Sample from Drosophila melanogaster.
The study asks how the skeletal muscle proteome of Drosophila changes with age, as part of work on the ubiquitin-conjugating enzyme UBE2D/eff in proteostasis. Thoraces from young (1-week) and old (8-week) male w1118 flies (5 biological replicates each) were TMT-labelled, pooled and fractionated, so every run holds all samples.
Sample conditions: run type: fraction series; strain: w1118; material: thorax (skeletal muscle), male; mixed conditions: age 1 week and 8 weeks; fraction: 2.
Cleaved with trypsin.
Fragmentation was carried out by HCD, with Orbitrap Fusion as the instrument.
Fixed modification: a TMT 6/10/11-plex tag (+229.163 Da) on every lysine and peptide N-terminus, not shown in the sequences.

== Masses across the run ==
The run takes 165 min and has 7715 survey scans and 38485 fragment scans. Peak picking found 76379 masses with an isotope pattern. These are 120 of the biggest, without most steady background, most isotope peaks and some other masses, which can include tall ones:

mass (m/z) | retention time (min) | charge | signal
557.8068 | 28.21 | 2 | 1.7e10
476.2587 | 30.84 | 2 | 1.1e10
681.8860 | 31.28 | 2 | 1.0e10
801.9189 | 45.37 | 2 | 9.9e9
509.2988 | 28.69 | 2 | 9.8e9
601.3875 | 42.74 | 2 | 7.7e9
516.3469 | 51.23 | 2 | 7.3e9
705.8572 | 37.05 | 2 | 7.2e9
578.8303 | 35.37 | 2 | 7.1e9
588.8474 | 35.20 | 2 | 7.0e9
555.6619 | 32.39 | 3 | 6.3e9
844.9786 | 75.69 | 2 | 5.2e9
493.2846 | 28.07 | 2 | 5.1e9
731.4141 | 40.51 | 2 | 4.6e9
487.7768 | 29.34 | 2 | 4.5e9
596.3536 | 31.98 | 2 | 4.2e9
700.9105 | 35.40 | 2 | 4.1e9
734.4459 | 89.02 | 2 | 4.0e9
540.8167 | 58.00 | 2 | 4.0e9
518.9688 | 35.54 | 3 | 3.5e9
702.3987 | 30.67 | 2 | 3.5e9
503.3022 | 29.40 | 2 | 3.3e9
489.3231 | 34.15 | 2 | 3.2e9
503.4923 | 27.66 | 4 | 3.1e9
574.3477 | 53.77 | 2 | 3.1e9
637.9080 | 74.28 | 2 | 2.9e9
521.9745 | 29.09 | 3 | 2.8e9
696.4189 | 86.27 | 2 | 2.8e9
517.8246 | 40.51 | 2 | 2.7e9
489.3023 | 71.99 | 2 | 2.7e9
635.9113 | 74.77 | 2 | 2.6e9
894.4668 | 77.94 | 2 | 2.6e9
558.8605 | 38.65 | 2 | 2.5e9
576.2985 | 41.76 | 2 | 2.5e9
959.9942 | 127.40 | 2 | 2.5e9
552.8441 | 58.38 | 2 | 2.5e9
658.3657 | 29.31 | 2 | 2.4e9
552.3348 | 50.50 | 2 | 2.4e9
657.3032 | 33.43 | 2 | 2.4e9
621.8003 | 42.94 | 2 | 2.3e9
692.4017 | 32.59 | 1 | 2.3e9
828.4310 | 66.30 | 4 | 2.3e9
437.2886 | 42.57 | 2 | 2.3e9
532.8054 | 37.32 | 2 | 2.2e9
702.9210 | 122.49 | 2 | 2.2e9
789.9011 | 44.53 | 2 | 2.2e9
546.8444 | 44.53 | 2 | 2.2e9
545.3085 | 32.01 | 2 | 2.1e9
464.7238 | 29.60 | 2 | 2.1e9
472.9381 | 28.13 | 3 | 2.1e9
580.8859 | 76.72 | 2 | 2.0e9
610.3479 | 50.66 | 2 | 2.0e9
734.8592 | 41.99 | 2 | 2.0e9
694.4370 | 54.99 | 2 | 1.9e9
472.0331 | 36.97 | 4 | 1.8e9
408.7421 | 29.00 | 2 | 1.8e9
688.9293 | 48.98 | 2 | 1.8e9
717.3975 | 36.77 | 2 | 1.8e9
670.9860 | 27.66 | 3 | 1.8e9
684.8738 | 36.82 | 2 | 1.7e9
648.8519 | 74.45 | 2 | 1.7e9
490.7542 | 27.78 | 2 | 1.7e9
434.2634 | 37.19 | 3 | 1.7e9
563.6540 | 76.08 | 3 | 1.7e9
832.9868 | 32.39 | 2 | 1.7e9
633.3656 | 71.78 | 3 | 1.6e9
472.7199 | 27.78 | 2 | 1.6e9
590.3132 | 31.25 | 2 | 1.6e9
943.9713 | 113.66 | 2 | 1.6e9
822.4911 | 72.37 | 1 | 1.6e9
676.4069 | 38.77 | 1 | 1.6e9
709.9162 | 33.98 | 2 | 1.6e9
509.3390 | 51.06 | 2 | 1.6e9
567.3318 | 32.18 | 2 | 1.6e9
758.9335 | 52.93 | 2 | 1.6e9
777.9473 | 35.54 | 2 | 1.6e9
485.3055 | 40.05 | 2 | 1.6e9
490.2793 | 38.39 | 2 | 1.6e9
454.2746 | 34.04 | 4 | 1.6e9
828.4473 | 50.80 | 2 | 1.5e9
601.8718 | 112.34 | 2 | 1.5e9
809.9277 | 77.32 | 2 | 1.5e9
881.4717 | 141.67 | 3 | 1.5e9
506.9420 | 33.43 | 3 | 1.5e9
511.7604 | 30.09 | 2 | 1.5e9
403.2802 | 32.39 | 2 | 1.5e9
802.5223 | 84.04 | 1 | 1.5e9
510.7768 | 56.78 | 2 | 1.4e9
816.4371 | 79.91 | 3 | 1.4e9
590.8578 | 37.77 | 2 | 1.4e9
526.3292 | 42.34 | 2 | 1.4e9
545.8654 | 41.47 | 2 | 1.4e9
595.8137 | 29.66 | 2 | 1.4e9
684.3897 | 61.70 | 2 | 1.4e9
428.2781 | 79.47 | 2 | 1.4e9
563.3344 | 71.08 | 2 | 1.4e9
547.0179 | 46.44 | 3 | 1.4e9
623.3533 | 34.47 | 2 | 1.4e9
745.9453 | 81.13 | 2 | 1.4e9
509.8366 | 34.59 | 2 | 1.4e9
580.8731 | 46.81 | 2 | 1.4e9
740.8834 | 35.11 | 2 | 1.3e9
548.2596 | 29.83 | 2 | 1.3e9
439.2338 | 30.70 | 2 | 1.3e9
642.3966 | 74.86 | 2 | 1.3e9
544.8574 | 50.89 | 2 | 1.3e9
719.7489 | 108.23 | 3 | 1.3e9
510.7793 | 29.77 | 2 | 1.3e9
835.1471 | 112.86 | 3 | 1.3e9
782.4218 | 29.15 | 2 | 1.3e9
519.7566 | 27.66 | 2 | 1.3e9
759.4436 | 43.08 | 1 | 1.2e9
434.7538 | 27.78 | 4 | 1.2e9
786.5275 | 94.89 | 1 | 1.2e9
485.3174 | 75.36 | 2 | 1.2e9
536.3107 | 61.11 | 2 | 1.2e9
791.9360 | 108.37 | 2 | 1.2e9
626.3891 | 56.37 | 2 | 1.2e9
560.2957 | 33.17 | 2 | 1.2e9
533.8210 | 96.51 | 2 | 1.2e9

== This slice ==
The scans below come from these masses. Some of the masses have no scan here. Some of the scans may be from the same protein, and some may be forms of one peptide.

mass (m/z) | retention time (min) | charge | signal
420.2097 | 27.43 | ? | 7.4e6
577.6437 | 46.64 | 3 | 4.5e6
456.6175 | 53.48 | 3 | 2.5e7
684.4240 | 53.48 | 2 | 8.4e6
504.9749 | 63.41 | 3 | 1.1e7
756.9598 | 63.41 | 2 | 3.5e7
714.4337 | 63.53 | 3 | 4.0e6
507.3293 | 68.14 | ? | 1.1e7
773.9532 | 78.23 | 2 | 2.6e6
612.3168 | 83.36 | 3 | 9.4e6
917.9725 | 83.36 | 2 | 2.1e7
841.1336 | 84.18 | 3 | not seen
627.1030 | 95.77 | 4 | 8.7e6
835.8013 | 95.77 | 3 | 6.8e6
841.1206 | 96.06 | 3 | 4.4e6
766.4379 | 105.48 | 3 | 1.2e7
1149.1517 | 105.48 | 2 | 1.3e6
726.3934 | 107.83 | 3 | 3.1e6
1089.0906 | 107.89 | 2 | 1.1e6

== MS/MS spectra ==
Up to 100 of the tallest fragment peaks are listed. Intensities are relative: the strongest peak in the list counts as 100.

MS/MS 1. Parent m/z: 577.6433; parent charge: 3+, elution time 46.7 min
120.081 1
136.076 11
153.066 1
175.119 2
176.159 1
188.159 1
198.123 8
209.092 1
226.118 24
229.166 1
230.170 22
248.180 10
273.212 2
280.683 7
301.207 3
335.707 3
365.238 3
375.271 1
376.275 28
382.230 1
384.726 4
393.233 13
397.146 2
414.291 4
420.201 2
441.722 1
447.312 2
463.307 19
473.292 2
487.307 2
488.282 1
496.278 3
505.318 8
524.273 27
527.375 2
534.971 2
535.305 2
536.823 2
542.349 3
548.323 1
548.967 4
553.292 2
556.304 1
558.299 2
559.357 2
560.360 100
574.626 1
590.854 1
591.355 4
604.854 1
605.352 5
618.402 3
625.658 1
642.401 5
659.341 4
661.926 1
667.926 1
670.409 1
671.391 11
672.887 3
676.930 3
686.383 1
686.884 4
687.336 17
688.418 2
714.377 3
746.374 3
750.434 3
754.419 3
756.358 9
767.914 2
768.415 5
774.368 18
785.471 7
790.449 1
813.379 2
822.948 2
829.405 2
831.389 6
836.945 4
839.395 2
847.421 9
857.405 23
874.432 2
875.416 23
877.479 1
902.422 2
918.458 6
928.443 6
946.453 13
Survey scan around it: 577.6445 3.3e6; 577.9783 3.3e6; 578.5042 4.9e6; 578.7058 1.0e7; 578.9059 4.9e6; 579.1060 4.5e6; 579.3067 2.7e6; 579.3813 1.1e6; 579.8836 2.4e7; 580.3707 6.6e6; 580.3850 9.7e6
Proposed sequence: YMYSTAPQPSK, very strong
From: [Pyruvate dehydrogenase (acetyl-transferring)] kinase, mitochondrial (Pdk, P91622)
Assignments:
136.08: imm(Y)
198.12: internal PQ-CO
226.12: internal PQ
230.17: cleaved tag
280.68: y3++
335.71: y4-H2O++
365.24: a1
376.28: y1
384.73: y5-NH3++
393.23: b1
463.31: y2
496.28: a2
524.27: b2
542.35: y3-H2O
560.36: y3
659.34: a3
670.41: y4-H2O
671.39: y4-NH3
687.34: b3
688.42: y4
746.37: a4
756.36: b4-H2O
774.37: b4
785.47: y5
847.42: a5
857.41: b5-H2O
875.42: b5
918.46: a6
928.44: b6-H2O
946.45: b6

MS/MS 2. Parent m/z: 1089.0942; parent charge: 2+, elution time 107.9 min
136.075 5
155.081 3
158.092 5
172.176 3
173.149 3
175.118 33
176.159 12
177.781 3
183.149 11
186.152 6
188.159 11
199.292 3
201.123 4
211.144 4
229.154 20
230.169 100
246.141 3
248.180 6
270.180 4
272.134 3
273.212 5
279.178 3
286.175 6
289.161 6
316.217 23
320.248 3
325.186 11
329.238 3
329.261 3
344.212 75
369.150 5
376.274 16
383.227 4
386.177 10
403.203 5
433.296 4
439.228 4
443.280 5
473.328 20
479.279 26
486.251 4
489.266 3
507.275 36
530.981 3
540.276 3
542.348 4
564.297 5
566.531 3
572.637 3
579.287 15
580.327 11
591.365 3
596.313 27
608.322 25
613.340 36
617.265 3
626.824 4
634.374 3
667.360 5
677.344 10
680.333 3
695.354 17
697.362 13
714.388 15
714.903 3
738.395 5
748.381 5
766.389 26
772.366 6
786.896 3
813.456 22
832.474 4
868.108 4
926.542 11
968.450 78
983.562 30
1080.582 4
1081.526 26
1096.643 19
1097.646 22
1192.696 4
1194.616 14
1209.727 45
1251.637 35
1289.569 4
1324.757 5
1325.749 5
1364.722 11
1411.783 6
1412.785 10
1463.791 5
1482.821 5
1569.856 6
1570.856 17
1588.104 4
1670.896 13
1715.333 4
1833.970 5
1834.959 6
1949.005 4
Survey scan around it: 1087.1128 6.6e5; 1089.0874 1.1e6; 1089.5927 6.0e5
Proposed sequence: NYTSASDILGIVTPINNR, very strong
From: phospholipase A2 (CG6718, Q29R25)
Assignments:
136.08: imm(Y)
158.09: y1-NH3
175.12: y1
183.15: internal PI-CO
201.12: internal VT
211.14: internal PI
230.17: cleaved tag
270.18: internal GIV
272.13: y2-NH3
289.16: y2
316.22: a1
325.19: internal PIN
344.21: b1
386.18: y3-NH3
403.20: y3
439.23: internal PINN
479.28: a2
489.27: b2-H2O
507.28: b2
580.33: a3
596.31: y5-NH3
608.32: b3
613.34: y5
667.36: a4
677.34: b4-H2O
695.35: b4
697.36: y6-NH3
714.39: y6
738.40: a5
748.38: b5-H2O
766.39: b5
813.46: y7
926.54: y8
968.45: b7
983.56: y9
1080.58: prec-NH3++
1081.53: b8
1096.64: y10
1097.65: y10 isotope
1192.70: y11-NH3
1194.62: b9
1209.73: y11
1251.64: b10
1324.76: y12
1364.72: b11
1411.78: y13
1412.79: y13 isotope
1463.79: b12
1482.82: y14
1569.86: y15
1670.90: y16
1833.97: y17
1834.96: y17 isotope

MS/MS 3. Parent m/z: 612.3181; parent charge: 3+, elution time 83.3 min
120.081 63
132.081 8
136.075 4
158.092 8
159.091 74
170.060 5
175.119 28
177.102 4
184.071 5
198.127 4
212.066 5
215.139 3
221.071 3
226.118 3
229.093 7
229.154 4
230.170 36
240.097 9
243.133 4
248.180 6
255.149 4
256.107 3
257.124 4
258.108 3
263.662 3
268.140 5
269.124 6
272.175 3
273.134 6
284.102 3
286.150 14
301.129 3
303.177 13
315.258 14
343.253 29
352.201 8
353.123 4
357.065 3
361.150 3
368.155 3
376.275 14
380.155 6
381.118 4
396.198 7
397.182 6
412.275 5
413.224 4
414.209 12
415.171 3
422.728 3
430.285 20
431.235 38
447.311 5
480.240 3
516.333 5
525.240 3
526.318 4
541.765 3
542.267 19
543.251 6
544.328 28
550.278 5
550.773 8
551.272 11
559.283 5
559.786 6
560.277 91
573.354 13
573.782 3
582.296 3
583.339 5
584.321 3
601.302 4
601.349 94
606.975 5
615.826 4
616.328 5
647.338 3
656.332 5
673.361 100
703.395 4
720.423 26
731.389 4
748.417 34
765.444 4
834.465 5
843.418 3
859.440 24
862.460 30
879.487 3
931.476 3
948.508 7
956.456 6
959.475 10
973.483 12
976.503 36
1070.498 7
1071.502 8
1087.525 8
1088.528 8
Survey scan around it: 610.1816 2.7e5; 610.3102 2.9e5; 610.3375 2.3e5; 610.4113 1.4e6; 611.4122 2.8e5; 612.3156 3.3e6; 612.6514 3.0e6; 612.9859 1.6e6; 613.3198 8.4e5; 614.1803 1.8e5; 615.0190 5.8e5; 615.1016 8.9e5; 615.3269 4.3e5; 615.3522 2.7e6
Proposed sequence: ISNGFNNWLEQQR, very strong
From: Tiggrin (Tig, Q9VMD9)
Assignments:
120.08: imm(F)
158.09: y1-NH3
159.09: imm(W)
175.12: y1
215.14: internal LE-CO
229.09: internal NN
230.17: cleaved tag
240.10: internal EQ-H2O
243.13: internal LE
257.12: internal QQ
258.11: internal EQ
273.13: internal NW-CO
286.15: y2-NH3
301.13: internal NW
303.18: y2
315.26: a1
343.25: b1
412.28: b2-H2O
413.22: y3-H2O
414.21: y3-NH3
415.17: internal NNW
430.29: b2
431.24: y3
516.33: a3
526.32: b3-H2O
542.27: y4-H2O
543.25: y4-NH3
544.33: b3
560.28: y4
573.35: a4
583.34: b4-H2O
584.32: b4-NH3
601.35: b4
656.33: y5-NH3
673.36: y5
720.42: a5
731.39: b5-NH3
748.42: b5
834.47: a6
859.44: y6
862.46: b6
948.51: a7
956.46: y7-NH3
959.48: b7-NH3
973.48: y7
976.50: b7
1070.50: y8-NH3
1071.50: y8-NH3 isotope
1087.53: y8
1088.53: y8 isotope

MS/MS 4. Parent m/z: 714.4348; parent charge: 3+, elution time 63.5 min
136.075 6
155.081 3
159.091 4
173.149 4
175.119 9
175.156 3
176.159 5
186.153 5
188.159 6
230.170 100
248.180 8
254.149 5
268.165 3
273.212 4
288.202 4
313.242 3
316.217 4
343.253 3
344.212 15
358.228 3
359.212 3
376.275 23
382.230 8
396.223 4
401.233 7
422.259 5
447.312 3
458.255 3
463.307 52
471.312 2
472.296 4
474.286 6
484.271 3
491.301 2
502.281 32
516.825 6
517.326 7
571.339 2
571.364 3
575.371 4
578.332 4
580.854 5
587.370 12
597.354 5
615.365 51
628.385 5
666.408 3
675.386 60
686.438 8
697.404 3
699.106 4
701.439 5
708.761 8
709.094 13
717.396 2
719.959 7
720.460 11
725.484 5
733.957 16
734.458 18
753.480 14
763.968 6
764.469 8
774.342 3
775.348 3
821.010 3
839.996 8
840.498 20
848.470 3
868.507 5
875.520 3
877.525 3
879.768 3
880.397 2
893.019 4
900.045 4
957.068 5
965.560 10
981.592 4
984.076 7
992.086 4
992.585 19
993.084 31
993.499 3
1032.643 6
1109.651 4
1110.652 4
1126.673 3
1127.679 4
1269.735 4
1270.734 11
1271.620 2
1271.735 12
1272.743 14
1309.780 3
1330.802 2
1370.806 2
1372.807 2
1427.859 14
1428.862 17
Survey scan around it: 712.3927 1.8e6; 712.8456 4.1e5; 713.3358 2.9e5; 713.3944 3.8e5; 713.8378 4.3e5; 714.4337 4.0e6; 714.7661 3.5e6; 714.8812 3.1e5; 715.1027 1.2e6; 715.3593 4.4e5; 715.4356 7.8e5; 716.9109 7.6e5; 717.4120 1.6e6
Proposed sequence: NGTIVPGLQKPDSK, very strong
From: Splicing factor SRp54 (Srp54, O61646)
Assignments:
230.17: cleaved tag
254.15: internal VPG
268.17: internal PGL
316.22: a1
344.21: b1
376.28: y1
396.22: internal PGLQ
401.23: b2
463.31: y2
474.29: a3
484.27: b3-H2O
502.28: b3
516.83: y5++
517.33: y5++ isotope
578.33: y3
580.85: y6++
587.37: a4
597.35: b4-H2O
615.37: b4
628.39: y7-H2O++
675.39: y4
697.40: b5-NH3
708.76: prec-NH3+++
709.09: prec-NH3+++ isotope
733.96: b10++
734.46: b10++ isotope
753.48: internal PGLQK
763.97: y10++
764.47: y10++ isotope
840.00: b12++
868.51: b7
981.59: b8
1032.64: y5
1109.65: b9
1110.65: b9 isotope
1330.80: y8
1427.86: y9
1428.86: y9 isotope

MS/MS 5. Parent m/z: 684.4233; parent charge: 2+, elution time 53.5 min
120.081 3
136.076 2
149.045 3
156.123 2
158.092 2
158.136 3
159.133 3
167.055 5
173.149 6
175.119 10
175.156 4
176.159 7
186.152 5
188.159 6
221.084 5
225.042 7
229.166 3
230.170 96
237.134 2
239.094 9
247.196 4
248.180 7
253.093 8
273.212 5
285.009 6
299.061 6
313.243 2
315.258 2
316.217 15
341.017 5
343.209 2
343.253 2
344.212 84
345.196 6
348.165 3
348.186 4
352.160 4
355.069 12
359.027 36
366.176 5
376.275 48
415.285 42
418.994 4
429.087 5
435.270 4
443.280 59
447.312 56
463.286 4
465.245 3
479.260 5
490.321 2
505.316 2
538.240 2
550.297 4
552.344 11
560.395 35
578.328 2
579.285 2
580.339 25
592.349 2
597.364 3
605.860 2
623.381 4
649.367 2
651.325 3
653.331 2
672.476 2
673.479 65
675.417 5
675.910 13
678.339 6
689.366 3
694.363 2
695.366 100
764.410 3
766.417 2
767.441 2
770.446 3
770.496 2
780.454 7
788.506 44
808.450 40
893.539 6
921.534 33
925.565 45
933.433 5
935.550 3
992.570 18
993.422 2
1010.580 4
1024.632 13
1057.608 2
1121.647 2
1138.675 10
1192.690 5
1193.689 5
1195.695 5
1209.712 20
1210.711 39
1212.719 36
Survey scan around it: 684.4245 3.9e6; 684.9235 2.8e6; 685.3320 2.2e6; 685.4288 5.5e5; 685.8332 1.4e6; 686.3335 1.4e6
Proposed sequence: NVHDLLAK, very strong
From: Probable ubiquitin carboxyl-terminal hydrolase FAF (faf, P55824)
Assignments:
230.17: cleaved tag
237.13: internal VH
253.09: internal HD
316.22: a1
344.21: b1
348.19: b4++
352.16: internal VHD
366.18: internal HDL
376.28: y1
415.29: a2
443.28: b2
447.31: y2
463.29: y6++
465.25: internal VHDL
479.26: internal HDLL
552.34: a3
560.40: y3
580.34: b3
673.48: y4
675.42: prec-H2O++
675.91: prec-NH3++
678.34: b4-NH3
695.37: b4
770.50: y5-H2O
780.45: a5
788.51: y5
808.45: b5
893.54: a6
921.53: b6
925.57: y6
992.57: b7
1024.63: y7

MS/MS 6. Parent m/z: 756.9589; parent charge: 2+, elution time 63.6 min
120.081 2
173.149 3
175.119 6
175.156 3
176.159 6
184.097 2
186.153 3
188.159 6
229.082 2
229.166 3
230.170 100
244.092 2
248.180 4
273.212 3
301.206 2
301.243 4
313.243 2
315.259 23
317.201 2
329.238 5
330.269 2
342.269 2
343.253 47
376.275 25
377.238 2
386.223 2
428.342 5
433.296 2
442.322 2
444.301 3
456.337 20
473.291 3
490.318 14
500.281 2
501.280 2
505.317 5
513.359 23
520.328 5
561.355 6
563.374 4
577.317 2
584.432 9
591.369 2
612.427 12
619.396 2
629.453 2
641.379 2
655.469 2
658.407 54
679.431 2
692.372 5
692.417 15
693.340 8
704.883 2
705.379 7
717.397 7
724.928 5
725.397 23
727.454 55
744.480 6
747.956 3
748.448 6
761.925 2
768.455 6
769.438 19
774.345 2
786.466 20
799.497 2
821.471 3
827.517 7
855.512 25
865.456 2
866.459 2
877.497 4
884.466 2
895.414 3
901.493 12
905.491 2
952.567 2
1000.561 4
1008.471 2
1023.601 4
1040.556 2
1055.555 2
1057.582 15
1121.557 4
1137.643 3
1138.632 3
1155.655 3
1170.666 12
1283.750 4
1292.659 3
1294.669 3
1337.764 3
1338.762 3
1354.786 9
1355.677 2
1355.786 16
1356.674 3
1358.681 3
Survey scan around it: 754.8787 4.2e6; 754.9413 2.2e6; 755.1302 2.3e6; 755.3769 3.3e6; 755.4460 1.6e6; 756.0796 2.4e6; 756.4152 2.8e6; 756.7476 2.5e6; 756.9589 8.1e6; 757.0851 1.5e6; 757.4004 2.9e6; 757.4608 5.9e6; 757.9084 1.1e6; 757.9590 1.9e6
Proposed sequence: LLGVDQPANK, very strong
From: phospholipase A2 (CG6718, Q29R25)
Assignments:
230.17: cleaved tag
244.09: internal DQ
315.26: a1
343.25: b1
376.28: y1
428.34: a2
456.34: b2
473.29: y2-NH3
490.32: y2
513.36: b3
561.36: y3
577.32: y9-NH3++
584.43: a4
612.43: b4
641.38: y4-NH3
658.41: y4
727.45: b5
747.96: prec-H2O++
748.45: prec-NH3++
769.44: y5-NH3
786.47: y5
827.52: a6
855.51: b6
884.47: y6-NH3
901.49: y6
952.57: b7
1000.56: y7
1023.60: b8
1040.56: y8-NH3
1057.58: y8
1137.64: b9
1170.67: y9

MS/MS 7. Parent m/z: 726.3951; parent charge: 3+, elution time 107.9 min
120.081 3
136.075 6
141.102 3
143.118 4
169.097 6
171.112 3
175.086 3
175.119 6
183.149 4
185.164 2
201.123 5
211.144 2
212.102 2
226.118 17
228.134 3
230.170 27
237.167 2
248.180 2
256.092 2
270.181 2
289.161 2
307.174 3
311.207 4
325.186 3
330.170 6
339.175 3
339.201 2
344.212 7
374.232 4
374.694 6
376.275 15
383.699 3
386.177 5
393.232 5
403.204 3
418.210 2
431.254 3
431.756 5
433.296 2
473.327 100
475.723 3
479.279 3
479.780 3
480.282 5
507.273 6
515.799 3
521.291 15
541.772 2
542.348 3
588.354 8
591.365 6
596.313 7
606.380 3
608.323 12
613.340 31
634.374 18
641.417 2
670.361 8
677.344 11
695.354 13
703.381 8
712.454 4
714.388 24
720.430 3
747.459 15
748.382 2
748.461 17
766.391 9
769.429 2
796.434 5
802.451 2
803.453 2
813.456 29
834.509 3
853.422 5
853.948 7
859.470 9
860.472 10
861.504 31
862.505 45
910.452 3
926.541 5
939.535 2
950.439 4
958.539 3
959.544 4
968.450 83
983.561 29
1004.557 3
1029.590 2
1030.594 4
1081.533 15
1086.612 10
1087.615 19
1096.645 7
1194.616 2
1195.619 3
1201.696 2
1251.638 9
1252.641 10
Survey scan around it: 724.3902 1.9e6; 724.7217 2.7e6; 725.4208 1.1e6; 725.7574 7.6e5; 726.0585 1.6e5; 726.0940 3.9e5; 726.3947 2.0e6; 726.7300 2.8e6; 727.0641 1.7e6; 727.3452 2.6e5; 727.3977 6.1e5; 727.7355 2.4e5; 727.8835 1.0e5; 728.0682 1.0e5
The same neutral mass as scan 2, in a different charge state and at about the same time. The peaks in common include scan 2's y2, y3, y5, y6, y7, y8, y9 and y10.
Proposed sequence: NYTSASDILGIVTPINNR, very strong
From: phospholipase A2 (CG6718, Q29R25)
Assignments:
136.08: imm(Y)
175.12: y1
230.17: cleaved tag
270.18: internal GIV
289.16: y2
307.17: y5++
325.19: internal PIN
344.21: b1
386.18: y3-NH3
403.20: y3
479.28: a2
507.27: b2
596.31: y5-NH3
608.32: b3
613.34: y5
677.34: b4-H2O
695.35: b4
714.39: y6
748.38: b5-H2O
766.39: b5
796.43: y7-NH3
813.46: y7
853.42: b6
926.54: y8
950.44: b7-H2O
968.45: b7
983.56: y9
1081.53: b8
1096.65: y10
1194.62: b9
1195.62: b9 isotope
1251.64: b10
1252.64: b10 isotope

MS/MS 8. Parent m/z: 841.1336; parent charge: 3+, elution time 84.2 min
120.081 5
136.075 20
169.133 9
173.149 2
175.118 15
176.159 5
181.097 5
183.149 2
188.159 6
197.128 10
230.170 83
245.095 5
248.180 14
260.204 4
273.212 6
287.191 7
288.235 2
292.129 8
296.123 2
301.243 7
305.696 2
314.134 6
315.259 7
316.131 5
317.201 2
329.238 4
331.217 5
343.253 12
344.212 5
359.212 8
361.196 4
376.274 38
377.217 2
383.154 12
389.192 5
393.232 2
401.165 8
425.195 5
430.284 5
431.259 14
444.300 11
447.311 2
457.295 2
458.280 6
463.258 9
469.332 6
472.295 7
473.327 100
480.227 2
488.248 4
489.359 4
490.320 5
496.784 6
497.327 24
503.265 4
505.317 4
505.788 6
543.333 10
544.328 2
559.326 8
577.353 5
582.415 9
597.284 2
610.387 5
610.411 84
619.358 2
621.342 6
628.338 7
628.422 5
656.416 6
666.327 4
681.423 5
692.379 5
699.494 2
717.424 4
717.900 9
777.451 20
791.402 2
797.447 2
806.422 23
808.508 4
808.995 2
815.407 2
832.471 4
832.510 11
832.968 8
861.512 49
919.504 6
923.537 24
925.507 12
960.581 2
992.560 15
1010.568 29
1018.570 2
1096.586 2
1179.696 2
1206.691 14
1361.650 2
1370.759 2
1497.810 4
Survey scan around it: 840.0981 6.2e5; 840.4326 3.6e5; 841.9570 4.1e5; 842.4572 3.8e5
Proposed sequence: GPLLPTDSPVYQVPM[Oxidation]AHPK, very strong
From: GH07286p (Dmel\CG13850, Q9VD14)
Assignments:
136.08: imm(Y)
169.13: internal PV-CO
197.13: internal PV
230.17: cleaved tag
245.10: internal PM[Oxidation]
287.19: b1
292.13: internal YQ
296.12: internal PTD-H2O
305.70: y3++
314.13: internal PTD
316.13: internal PM[Oxidation]A
376.27: y1
401.17: internal PTDS
431.26: y6-CH4SO++
463.26: y6++
469.33: a3
473.33: y2
488.25: internal PVYQ
497.33: b3
582.42: a4
597.28: internal PTDSPV
610.39: y3
610.41: b4
681.42: y4
808.51: b6
861.51: y6-CH4SO
923.54: b7
925.51: y6
960.58: y7-CH4SO
992.56: b8-H2O
1010.57: b8
1206.69: b10
1497.81: b12

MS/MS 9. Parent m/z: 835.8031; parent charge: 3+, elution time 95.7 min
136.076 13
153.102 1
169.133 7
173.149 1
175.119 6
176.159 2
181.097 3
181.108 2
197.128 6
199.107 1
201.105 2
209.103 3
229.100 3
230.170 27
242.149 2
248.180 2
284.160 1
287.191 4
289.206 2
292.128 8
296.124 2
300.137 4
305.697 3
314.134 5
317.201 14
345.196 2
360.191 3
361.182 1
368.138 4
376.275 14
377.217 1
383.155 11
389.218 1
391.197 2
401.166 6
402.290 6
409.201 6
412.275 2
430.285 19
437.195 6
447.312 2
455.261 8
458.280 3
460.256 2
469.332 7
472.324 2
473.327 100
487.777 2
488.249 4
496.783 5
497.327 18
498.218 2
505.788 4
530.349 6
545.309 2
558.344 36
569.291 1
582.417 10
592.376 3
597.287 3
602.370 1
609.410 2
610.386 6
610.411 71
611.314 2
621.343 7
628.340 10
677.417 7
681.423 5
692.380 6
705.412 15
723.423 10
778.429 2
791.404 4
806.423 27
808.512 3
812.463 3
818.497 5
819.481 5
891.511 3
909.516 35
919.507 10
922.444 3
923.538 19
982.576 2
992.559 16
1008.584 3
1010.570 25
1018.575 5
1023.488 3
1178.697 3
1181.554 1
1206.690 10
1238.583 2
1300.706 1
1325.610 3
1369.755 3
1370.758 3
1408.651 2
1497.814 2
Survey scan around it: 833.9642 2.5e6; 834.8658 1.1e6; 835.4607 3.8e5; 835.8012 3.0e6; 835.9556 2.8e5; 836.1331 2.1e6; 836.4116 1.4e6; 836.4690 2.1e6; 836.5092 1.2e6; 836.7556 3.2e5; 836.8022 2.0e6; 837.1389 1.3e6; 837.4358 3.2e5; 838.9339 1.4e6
Relative to scan 8, the neutral mass is about 15.99 Da lighter. Recurring here: scan 8's b8, b10, b12, y1, y2, y3, y3++ and y4. Shifted by that mass, divided by the ion's charge: scan 8's y6 to 909.52, y6++ to 455.26.
Proposed sequence: GPLLPTDSPVYQVPMAHPK, very strong
From: GH07286p (Dmel\CG13850, Q9VD14)
Assignments:
136.08: imm(Y)
169.13: internal PV-CO
181.10: internal PT-H2O
181.11: internal AH-CO
197.13: internal PV
199.11: internal PT
201.11: internal PM-CO
209.10: internal AH
229.10: internal PM
230.17: cleaved tag
284.16: internal SPV
287.19: b1
292.13: internal YQ
296.12: internal PTD-H2O
300.14: internal PMA
305.70: y3++
314.13: internal PTD
360.19: internal PVY
376.28: y1
391.20: internal VYQ
401.17: internal PTDS
437.20: internal PMAH
455.26: y6++
469.33: a3
473.33: y2
488.25: internal PVYQ
497.33: b3
498.22: internal PTDSP
582.42: a4
592.38: y3-H2O
597.29: internal PTDSPV
610.39: y3
610.41: b4
681.42: y4
808.51: b6
812.46: y5
909.52: y6
923.54: b7
982.58: a8
992.56: b8-H2O
1008.58: y7
1010.57: b8
1178.70: a10
1206.69: b10
1369.76: b11
1370.76: b11 isotope
1497.81: b12

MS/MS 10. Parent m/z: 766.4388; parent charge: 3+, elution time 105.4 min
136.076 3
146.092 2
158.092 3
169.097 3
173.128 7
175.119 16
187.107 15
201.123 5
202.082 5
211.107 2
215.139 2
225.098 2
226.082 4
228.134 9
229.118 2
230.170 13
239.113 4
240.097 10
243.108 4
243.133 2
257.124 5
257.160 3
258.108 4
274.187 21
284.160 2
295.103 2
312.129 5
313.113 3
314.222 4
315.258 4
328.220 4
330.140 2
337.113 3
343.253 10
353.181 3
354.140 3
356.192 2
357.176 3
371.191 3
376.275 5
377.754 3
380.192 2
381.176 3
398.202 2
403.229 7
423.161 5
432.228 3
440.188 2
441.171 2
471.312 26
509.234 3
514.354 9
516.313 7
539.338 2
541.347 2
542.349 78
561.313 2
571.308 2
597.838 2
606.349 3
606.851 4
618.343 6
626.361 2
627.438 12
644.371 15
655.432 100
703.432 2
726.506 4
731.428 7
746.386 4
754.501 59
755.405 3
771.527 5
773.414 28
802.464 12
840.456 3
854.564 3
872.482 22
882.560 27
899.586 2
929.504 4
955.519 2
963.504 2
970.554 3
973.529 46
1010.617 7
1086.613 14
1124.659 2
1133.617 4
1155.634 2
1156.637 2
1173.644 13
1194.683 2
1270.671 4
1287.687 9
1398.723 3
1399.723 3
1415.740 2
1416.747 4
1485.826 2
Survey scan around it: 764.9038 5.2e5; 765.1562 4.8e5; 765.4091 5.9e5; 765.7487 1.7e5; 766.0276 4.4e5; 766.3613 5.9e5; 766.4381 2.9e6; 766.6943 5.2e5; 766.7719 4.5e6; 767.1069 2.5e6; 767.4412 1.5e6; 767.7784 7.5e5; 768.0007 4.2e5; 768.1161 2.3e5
Proposed sequence: LQAIVQQNSLTVEQLEVR, very strong
From: Tiggrin (Tig, Q9VMD9)
Assignments:
158.09: y1-NH3
173.13: internal SL-CO
175.12: y1
201.12: internal SL
202.08: internal NS
211.11: internal VE-H2O
215.14: internal LT
228.13: internal VQ
229.12: internal VE
230.17: cleaved tag
240.10: internal EQ-H2O
243.11: internal QN
243.13: internal LE
257.12: internal QQ
257.16: y2-NH3
258.11: internal EQ
274.19: y2
312.13: internal QNS-H2O
315.26: a1
330.14: internal QNS
343.25: b1
353.18: internal EQL-H2O
356.19: internal VQQ
357.18: internal VEQ
371.19: internal EQL
403.23: y3
471.31: b2
514.35: a3
516.31: y4
542.35: b3
626.36: y5-H2O
627.44: a4
644.37: y5
655.43: b4
726.51: a5
754.50: b5
755.41: y6-H2O
773.41: y6
854.56: a6
872.48: y7
882.56: b6
955.52: y8-H2O
973.53: y8
1010.62: b7
1086.61: y9
1124.66: b8
1155.63: y10-H2O
1156.64: y10-H2O isotope
1173.64: y10
1270.67: y11-NH3
1287.69: y11
1398.72: y12-NH3
1399.72: y12-NH3 isotope
1415.74: y12

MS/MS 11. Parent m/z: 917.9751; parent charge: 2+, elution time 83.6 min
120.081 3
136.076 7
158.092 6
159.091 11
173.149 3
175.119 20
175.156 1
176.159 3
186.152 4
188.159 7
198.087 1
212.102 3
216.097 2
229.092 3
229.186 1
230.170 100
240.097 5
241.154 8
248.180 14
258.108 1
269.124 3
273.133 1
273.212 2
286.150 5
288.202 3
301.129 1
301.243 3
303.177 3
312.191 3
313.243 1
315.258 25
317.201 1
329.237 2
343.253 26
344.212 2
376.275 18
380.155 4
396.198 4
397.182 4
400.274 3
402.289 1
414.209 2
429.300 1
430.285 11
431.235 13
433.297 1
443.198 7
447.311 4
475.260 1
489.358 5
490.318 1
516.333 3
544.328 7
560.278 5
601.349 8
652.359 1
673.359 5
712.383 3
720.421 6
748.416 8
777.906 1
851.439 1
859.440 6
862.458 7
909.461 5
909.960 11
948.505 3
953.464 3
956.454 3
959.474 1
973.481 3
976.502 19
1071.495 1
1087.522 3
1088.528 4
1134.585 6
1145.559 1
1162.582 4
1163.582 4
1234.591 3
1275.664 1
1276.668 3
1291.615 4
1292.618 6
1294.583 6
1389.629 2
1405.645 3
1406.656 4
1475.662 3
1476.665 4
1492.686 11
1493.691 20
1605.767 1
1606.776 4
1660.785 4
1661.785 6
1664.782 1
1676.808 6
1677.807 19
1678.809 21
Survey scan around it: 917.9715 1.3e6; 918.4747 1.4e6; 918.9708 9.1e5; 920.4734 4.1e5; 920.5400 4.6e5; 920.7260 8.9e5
The same neutral mass as scan 3, at another charge and at about the same time. The peaks in common include that scan's y1, y2, y3, y4, y5, y6, y7 and y8.
Proposed sequence: ISNGFNNWLEQQR, very strong
From: Tiggrin (Tig, Q9VMD9)
Assignments:
120.08: imm(F)
158.09: y1-NH3
159.09: imm(W)
175.12: y1
230.17: cleaved tag
286.15: y2-NH3
303.18: y2
315.26: a1
343.25: b1
402.29: a2
414.21: y3-NH3
430.29: b2
431.24: y3
516.33: a3
544.33: b3
560.28: y4
601.35: b4
673.36: y5
720.42: a5
748.42: b5
859.44: y6
862.46: b6
909.46: prec-NH3++
909.96: prec-NH3++ isotope
948.51: a7
956.45: y7-NH3
959.47: b7-NH3
973.48: y7
976.50: b7
1087.52: y8
1134.59: a8
1145.56: b8-NH3
1162.58: b8
1163.58: b8 isotope
1234.59: y9
1275.66: b9
1291.62: y10
1292.62: y10 isotope
1405.65: y11
1406.66: y11 isotope
1475.66: y12-NH3
1476.67: y12-NH3 isotope
1492.69: y12
1493.69: y12 isotope

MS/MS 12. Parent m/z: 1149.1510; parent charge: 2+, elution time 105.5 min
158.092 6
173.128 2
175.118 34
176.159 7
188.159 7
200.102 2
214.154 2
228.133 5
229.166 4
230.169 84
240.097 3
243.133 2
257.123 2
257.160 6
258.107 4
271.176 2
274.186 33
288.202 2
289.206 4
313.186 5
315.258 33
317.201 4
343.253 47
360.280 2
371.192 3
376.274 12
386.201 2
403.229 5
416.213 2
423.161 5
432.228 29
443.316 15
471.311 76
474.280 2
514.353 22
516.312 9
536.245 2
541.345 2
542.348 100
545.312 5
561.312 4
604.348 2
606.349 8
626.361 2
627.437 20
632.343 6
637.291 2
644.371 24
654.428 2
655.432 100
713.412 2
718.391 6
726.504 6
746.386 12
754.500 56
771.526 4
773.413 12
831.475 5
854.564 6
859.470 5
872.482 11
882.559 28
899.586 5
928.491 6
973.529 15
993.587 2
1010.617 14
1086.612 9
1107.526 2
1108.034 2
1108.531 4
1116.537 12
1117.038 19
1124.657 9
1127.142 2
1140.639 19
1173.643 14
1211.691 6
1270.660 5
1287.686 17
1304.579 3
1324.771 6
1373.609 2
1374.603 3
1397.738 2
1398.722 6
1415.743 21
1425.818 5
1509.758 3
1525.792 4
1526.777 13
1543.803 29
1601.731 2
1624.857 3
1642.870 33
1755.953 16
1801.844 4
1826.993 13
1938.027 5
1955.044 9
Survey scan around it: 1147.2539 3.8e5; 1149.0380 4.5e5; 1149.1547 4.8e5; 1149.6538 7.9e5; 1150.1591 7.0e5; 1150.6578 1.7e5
The same neutral mass as scan 10, at another charge and at about the same time. The peaks in common include scan 10's y5, y6, y7, y8, y9, y10, y11 and y12.
Proposed sequence: LQAIVQQNSLTVEQLEVR, very strong
From: Tiggrin (Tig, Q9VMD9)
Assignments:
158.09: y1-NH3
175.12: y1
200.10: internal QA
228.13: internal VQ
230.17: cleaved tag
240.10: internal EQ-H2O
243.13: internal LE
257.12: internal QQ
257.16: y2-NH3
258.11: internal EQ
274.19: y2
313.19: internal QAI
315.26: a1
343.25: b1
371.19: internal EQL
386.20: y3-NH3
403.23: y3
416.21: internal NSLT
443.32: a2
471.31: b2
514.35: a3
516.31: y4
542.35: b3
626.36: y5-H2O
627.44: a4
644.37: y5
655.43: b4
726.50: a5
754.50: b5
773.41: y6
854.56: a6
872.48: y7
882.56: b6
973.53: y8
993.59: b7-NH3
1010.62: b7
1086.61: y9
1124.66: b8
1140.64: prec-NH3++
1173.64: y10
1211.69: b9
1270.66: y11-NH3
1287.69: y11
1324.77: b10
1397.74: y12-H2O
1398.72: y12-NH3
1415.74: y12
1425.82: b11
1525.79: y13-H2O
1526.78: y13-NH3
1543.80: y13
1624.86: y14-H2O
1642.87: y14
1755.95: y15
1826.99: y16
1938.03: y17-NH3
1955.04: y17

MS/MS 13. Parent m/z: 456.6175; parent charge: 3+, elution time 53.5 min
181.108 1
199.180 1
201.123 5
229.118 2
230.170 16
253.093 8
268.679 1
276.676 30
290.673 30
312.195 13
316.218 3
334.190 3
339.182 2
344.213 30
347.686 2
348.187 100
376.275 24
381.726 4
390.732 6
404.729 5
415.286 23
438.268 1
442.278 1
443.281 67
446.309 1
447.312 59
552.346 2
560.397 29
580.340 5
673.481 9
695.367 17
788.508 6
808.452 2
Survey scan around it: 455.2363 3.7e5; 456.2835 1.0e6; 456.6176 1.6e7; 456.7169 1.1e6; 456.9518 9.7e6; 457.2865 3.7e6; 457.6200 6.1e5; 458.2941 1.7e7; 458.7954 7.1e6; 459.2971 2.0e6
The same neutral mass as scan 5, at another charge and at about the same time. The peaks in common include that scan's b4, b4++, b5, y1, y2, y3, y4 and y5.
Proposed sequence: NVHDLLAK, very strong
From: Probable ubiquitin carboxyl-terminal hydrolase FAF (faf, P55824)
Assignments:
201.12: internal DL-CO
229.12: internal DL
230.17: cleaved tag
253.09: internal HD
290.67: b3++
316.22: a1
339.18: b4-H2O++
344.21: b1
348.19: b4++
376.28: y1
404.73: b5++
415.29: a2
443.28: b2
447.31: y2
552.35: a3
560.40: y3
580.34: b3
673.48: y4
695.37: b4
788.51: y5
808.45: b5

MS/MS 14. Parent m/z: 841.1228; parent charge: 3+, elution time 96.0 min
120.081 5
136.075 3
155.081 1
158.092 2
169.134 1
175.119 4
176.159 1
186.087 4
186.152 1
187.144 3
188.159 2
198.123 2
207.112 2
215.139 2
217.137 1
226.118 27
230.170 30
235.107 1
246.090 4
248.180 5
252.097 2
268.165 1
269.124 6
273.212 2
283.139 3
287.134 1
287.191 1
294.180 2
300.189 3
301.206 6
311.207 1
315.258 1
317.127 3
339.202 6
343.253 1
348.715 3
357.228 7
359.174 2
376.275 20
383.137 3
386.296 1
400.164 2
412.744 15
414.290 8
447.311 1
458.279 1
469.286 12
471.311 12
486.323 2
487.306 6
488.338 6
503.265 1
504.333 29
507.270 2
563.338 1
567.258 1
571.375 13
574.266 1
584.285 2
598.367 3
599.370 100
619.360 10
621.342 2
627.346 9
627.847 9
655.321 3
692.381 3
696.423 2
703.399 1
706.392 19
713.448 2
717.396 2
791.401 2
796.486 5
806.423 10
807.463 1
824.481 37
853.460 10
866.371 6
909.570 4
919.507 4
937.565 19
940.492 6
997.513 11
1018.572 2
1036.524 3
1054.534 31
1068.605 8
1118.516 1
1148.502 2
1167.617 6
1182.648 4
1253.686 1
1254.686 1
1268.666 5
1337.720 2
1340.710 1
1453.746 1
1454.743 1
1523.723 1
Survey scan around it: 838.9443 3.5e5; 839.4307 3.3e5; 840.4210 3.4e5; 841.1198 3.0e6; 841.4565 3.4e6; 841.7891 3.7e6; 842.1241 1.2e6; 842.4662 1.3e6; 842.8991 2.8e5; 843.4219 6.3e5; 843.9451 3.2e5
Proposed sequence: ALGQPQLMNATLGGSFSDQK, very strong
From: Probable ubiquitin carboxyl-terminal hydrolase FAF (faf, P55824)
Assignments:
120.08: imm(F)
158.09: internal GQ-CO
186.09: internal GQ
187.14: internal TL-CO
198.12: internal QP-CO
207.11: internal SF-CO
215.14: internal TL
226.12: internal QP
230.17: cleaved tag
235.11: internal SF
246.09: internal MN
269.12: internal NAT-H2O
273.21: a1
283.14: internal GQP
287.13: internal NAT
301.21: b1
317.13: internal MNA
339.20: internal PQL
359.17: internal LMN
376.28: y1
386.30: a2
414.29: b2
471.31: b3
486.32: y2-H2O
487.31: y2-NH3
504.33: y2
571.38: a4
584.29: internal PQLMN
599.37: b4
619.36: y3
655.32: internal PQLMNA
696.42: b5
706.39: y4
796.49: a6
824.48: b6
853.46: y5
909.57: a7
937.57: b7
940.49: y6
997.51: y7
1036.52: y8-H2O
1054.53: y8
1068.61: b8
1167.62: y9
1182.65: b9
1253.69: b10
1254.69: b10 isotope
1268.67: y10
1453.75: y12
1454.74: y12 isotope

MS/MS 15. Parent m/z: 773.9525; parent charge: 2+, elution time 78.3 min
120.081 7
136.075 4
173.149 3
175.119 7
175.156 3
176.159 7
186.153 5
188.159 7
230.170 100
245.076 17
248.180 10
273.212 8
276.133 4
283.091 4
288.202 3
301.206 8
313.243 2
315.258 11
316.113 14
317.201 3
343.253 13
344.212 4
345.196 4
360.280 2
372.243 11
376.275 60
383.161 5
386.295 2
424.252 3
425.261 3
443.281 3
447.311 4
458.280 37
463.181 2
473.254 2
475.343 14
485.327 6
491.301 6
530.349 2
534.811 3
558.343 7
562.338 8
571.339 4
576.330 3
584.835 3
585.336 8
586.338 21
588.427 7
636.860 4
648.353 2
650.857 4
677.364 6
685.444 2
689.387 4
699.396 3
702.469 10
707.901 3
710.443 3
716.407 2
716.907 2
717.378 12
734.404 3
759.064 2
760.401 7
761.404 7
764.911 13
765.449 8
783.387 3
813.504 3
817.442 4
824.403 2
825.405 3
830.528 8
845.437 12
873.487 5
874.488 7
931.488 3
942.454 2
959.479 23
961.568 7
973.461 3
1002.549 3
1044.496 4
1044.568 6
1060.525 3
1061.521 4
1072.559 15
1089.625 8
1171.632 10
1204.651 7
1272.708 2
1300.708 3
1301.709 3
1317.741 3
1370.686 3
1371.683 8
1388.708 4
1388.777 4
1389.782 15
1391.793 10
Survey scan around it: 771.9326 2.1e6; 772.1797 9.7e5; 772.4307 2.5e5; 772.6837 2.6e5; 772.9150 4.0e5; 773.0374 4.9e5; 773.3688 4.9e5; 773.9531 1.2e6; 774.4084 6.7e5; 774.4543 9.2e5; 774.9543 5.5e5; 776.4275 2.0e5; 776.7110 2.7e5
Proposed sequence: LDQMQNLVK, very strong
From: RE58741p (CG3532, Q32KE8)
Assignments:
230.17: cleaved tag
315.26: a1
343.25: b1
376.28: y1
458.28: b2
475.34: y2
558.34: a3
586.34: b3
588.43: y3
685.44: y4-NH3
689.39: a4
702.47: y4
717.38: b4
813.50: y5-NH3
817.44: a5
830.53: y5
845.44: b5
931.49: a6
942.45: b6-NH3
959.48: b6
961.57: y6
1044.57: a7
1072.56: b7
1089.63: y7
1171.63: b8
1204.65: y8

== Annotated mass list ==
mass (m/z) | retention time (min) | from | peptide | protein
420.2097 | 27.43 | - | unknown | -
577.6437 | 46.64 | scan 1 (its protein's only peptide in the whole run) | YMYSTAPQPSK | Pdk (rests on one peptide)
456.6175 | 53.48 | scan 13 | NVHDLLAK | faf
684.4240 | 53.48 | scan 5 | NVHDLLAK | faf
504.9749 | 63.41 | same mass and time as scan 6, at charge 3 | LLGVDQPANK | phospholipase A2 (Q29R25)
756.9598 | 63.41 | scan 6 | LLGVDQPANK | phospholipase A2 (Q29R25)
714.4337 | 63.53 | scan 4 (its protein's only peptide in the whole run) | NGTIVPGLQKPDSK | Srp54 (rests on one peptide)
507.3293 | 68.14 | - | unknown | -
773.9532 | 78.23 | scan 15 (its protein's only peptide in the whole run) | LDQMQNLVK | RE58741p (Q32KE8) (rests on one peptide)
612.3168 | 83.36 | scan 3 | ISNGFNNWLEQQR | Tig
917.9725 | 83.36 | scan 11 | ISNGFNNWLEQQR | Tig
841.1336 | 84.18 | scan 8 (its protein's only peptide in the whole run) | GPLLPTDSPVYQVPM[Oxidation]AHPK | GH07286p (Q9VD14) (rests on one peptide)
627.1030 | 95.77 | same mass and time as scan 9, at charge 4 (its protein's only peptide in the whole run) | GPLLPTDSPVYQVPMAHPK | GH07286p (Q9VD14) (rests on one peptide)
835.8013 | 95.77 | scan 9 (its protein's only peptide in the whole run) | GPLLPTDSPVYQVPMAHPK | GH07286p (Q9VD14) (rests on one peptide)
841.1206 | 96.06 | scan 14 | ALGQPQLMNATLGGSFSDQK | faf
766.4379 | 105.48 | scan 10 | LQAIVQQNSLTVEQLEVR | Tig
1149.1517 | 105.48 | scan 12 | LQAIVQQNSLTVEQLEVR | Tig
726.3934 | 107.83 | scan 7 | NYTSASDILGIVTPINNR | phospholipase A2 (Q29R25)
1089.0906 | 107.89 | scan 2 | NYTSASDILGIVTPINNR | phospholipase A2 (Q29R25)

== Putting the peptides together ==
- Scans 2, 6 and 7: 2 peptides of phospholipase A2 (CG6718, Q29R25). These scans cover residues 18-27 and 684-701 of its 887 residues.
- Scans 3, 10, 11 and 12: 2 peptides of Tiggrin (Tig, Q9VMD9). These scans cover residues 719-736 and 1444-1456 of its 2188 residues.
- Scans 5, 13 and 14: 2 peptides of Probable ubiquitin carboxyl-terminal hydrolase FAF (faf, P55824). These scans cover residues 527-534 and 1818-1837 of its 2778 residues.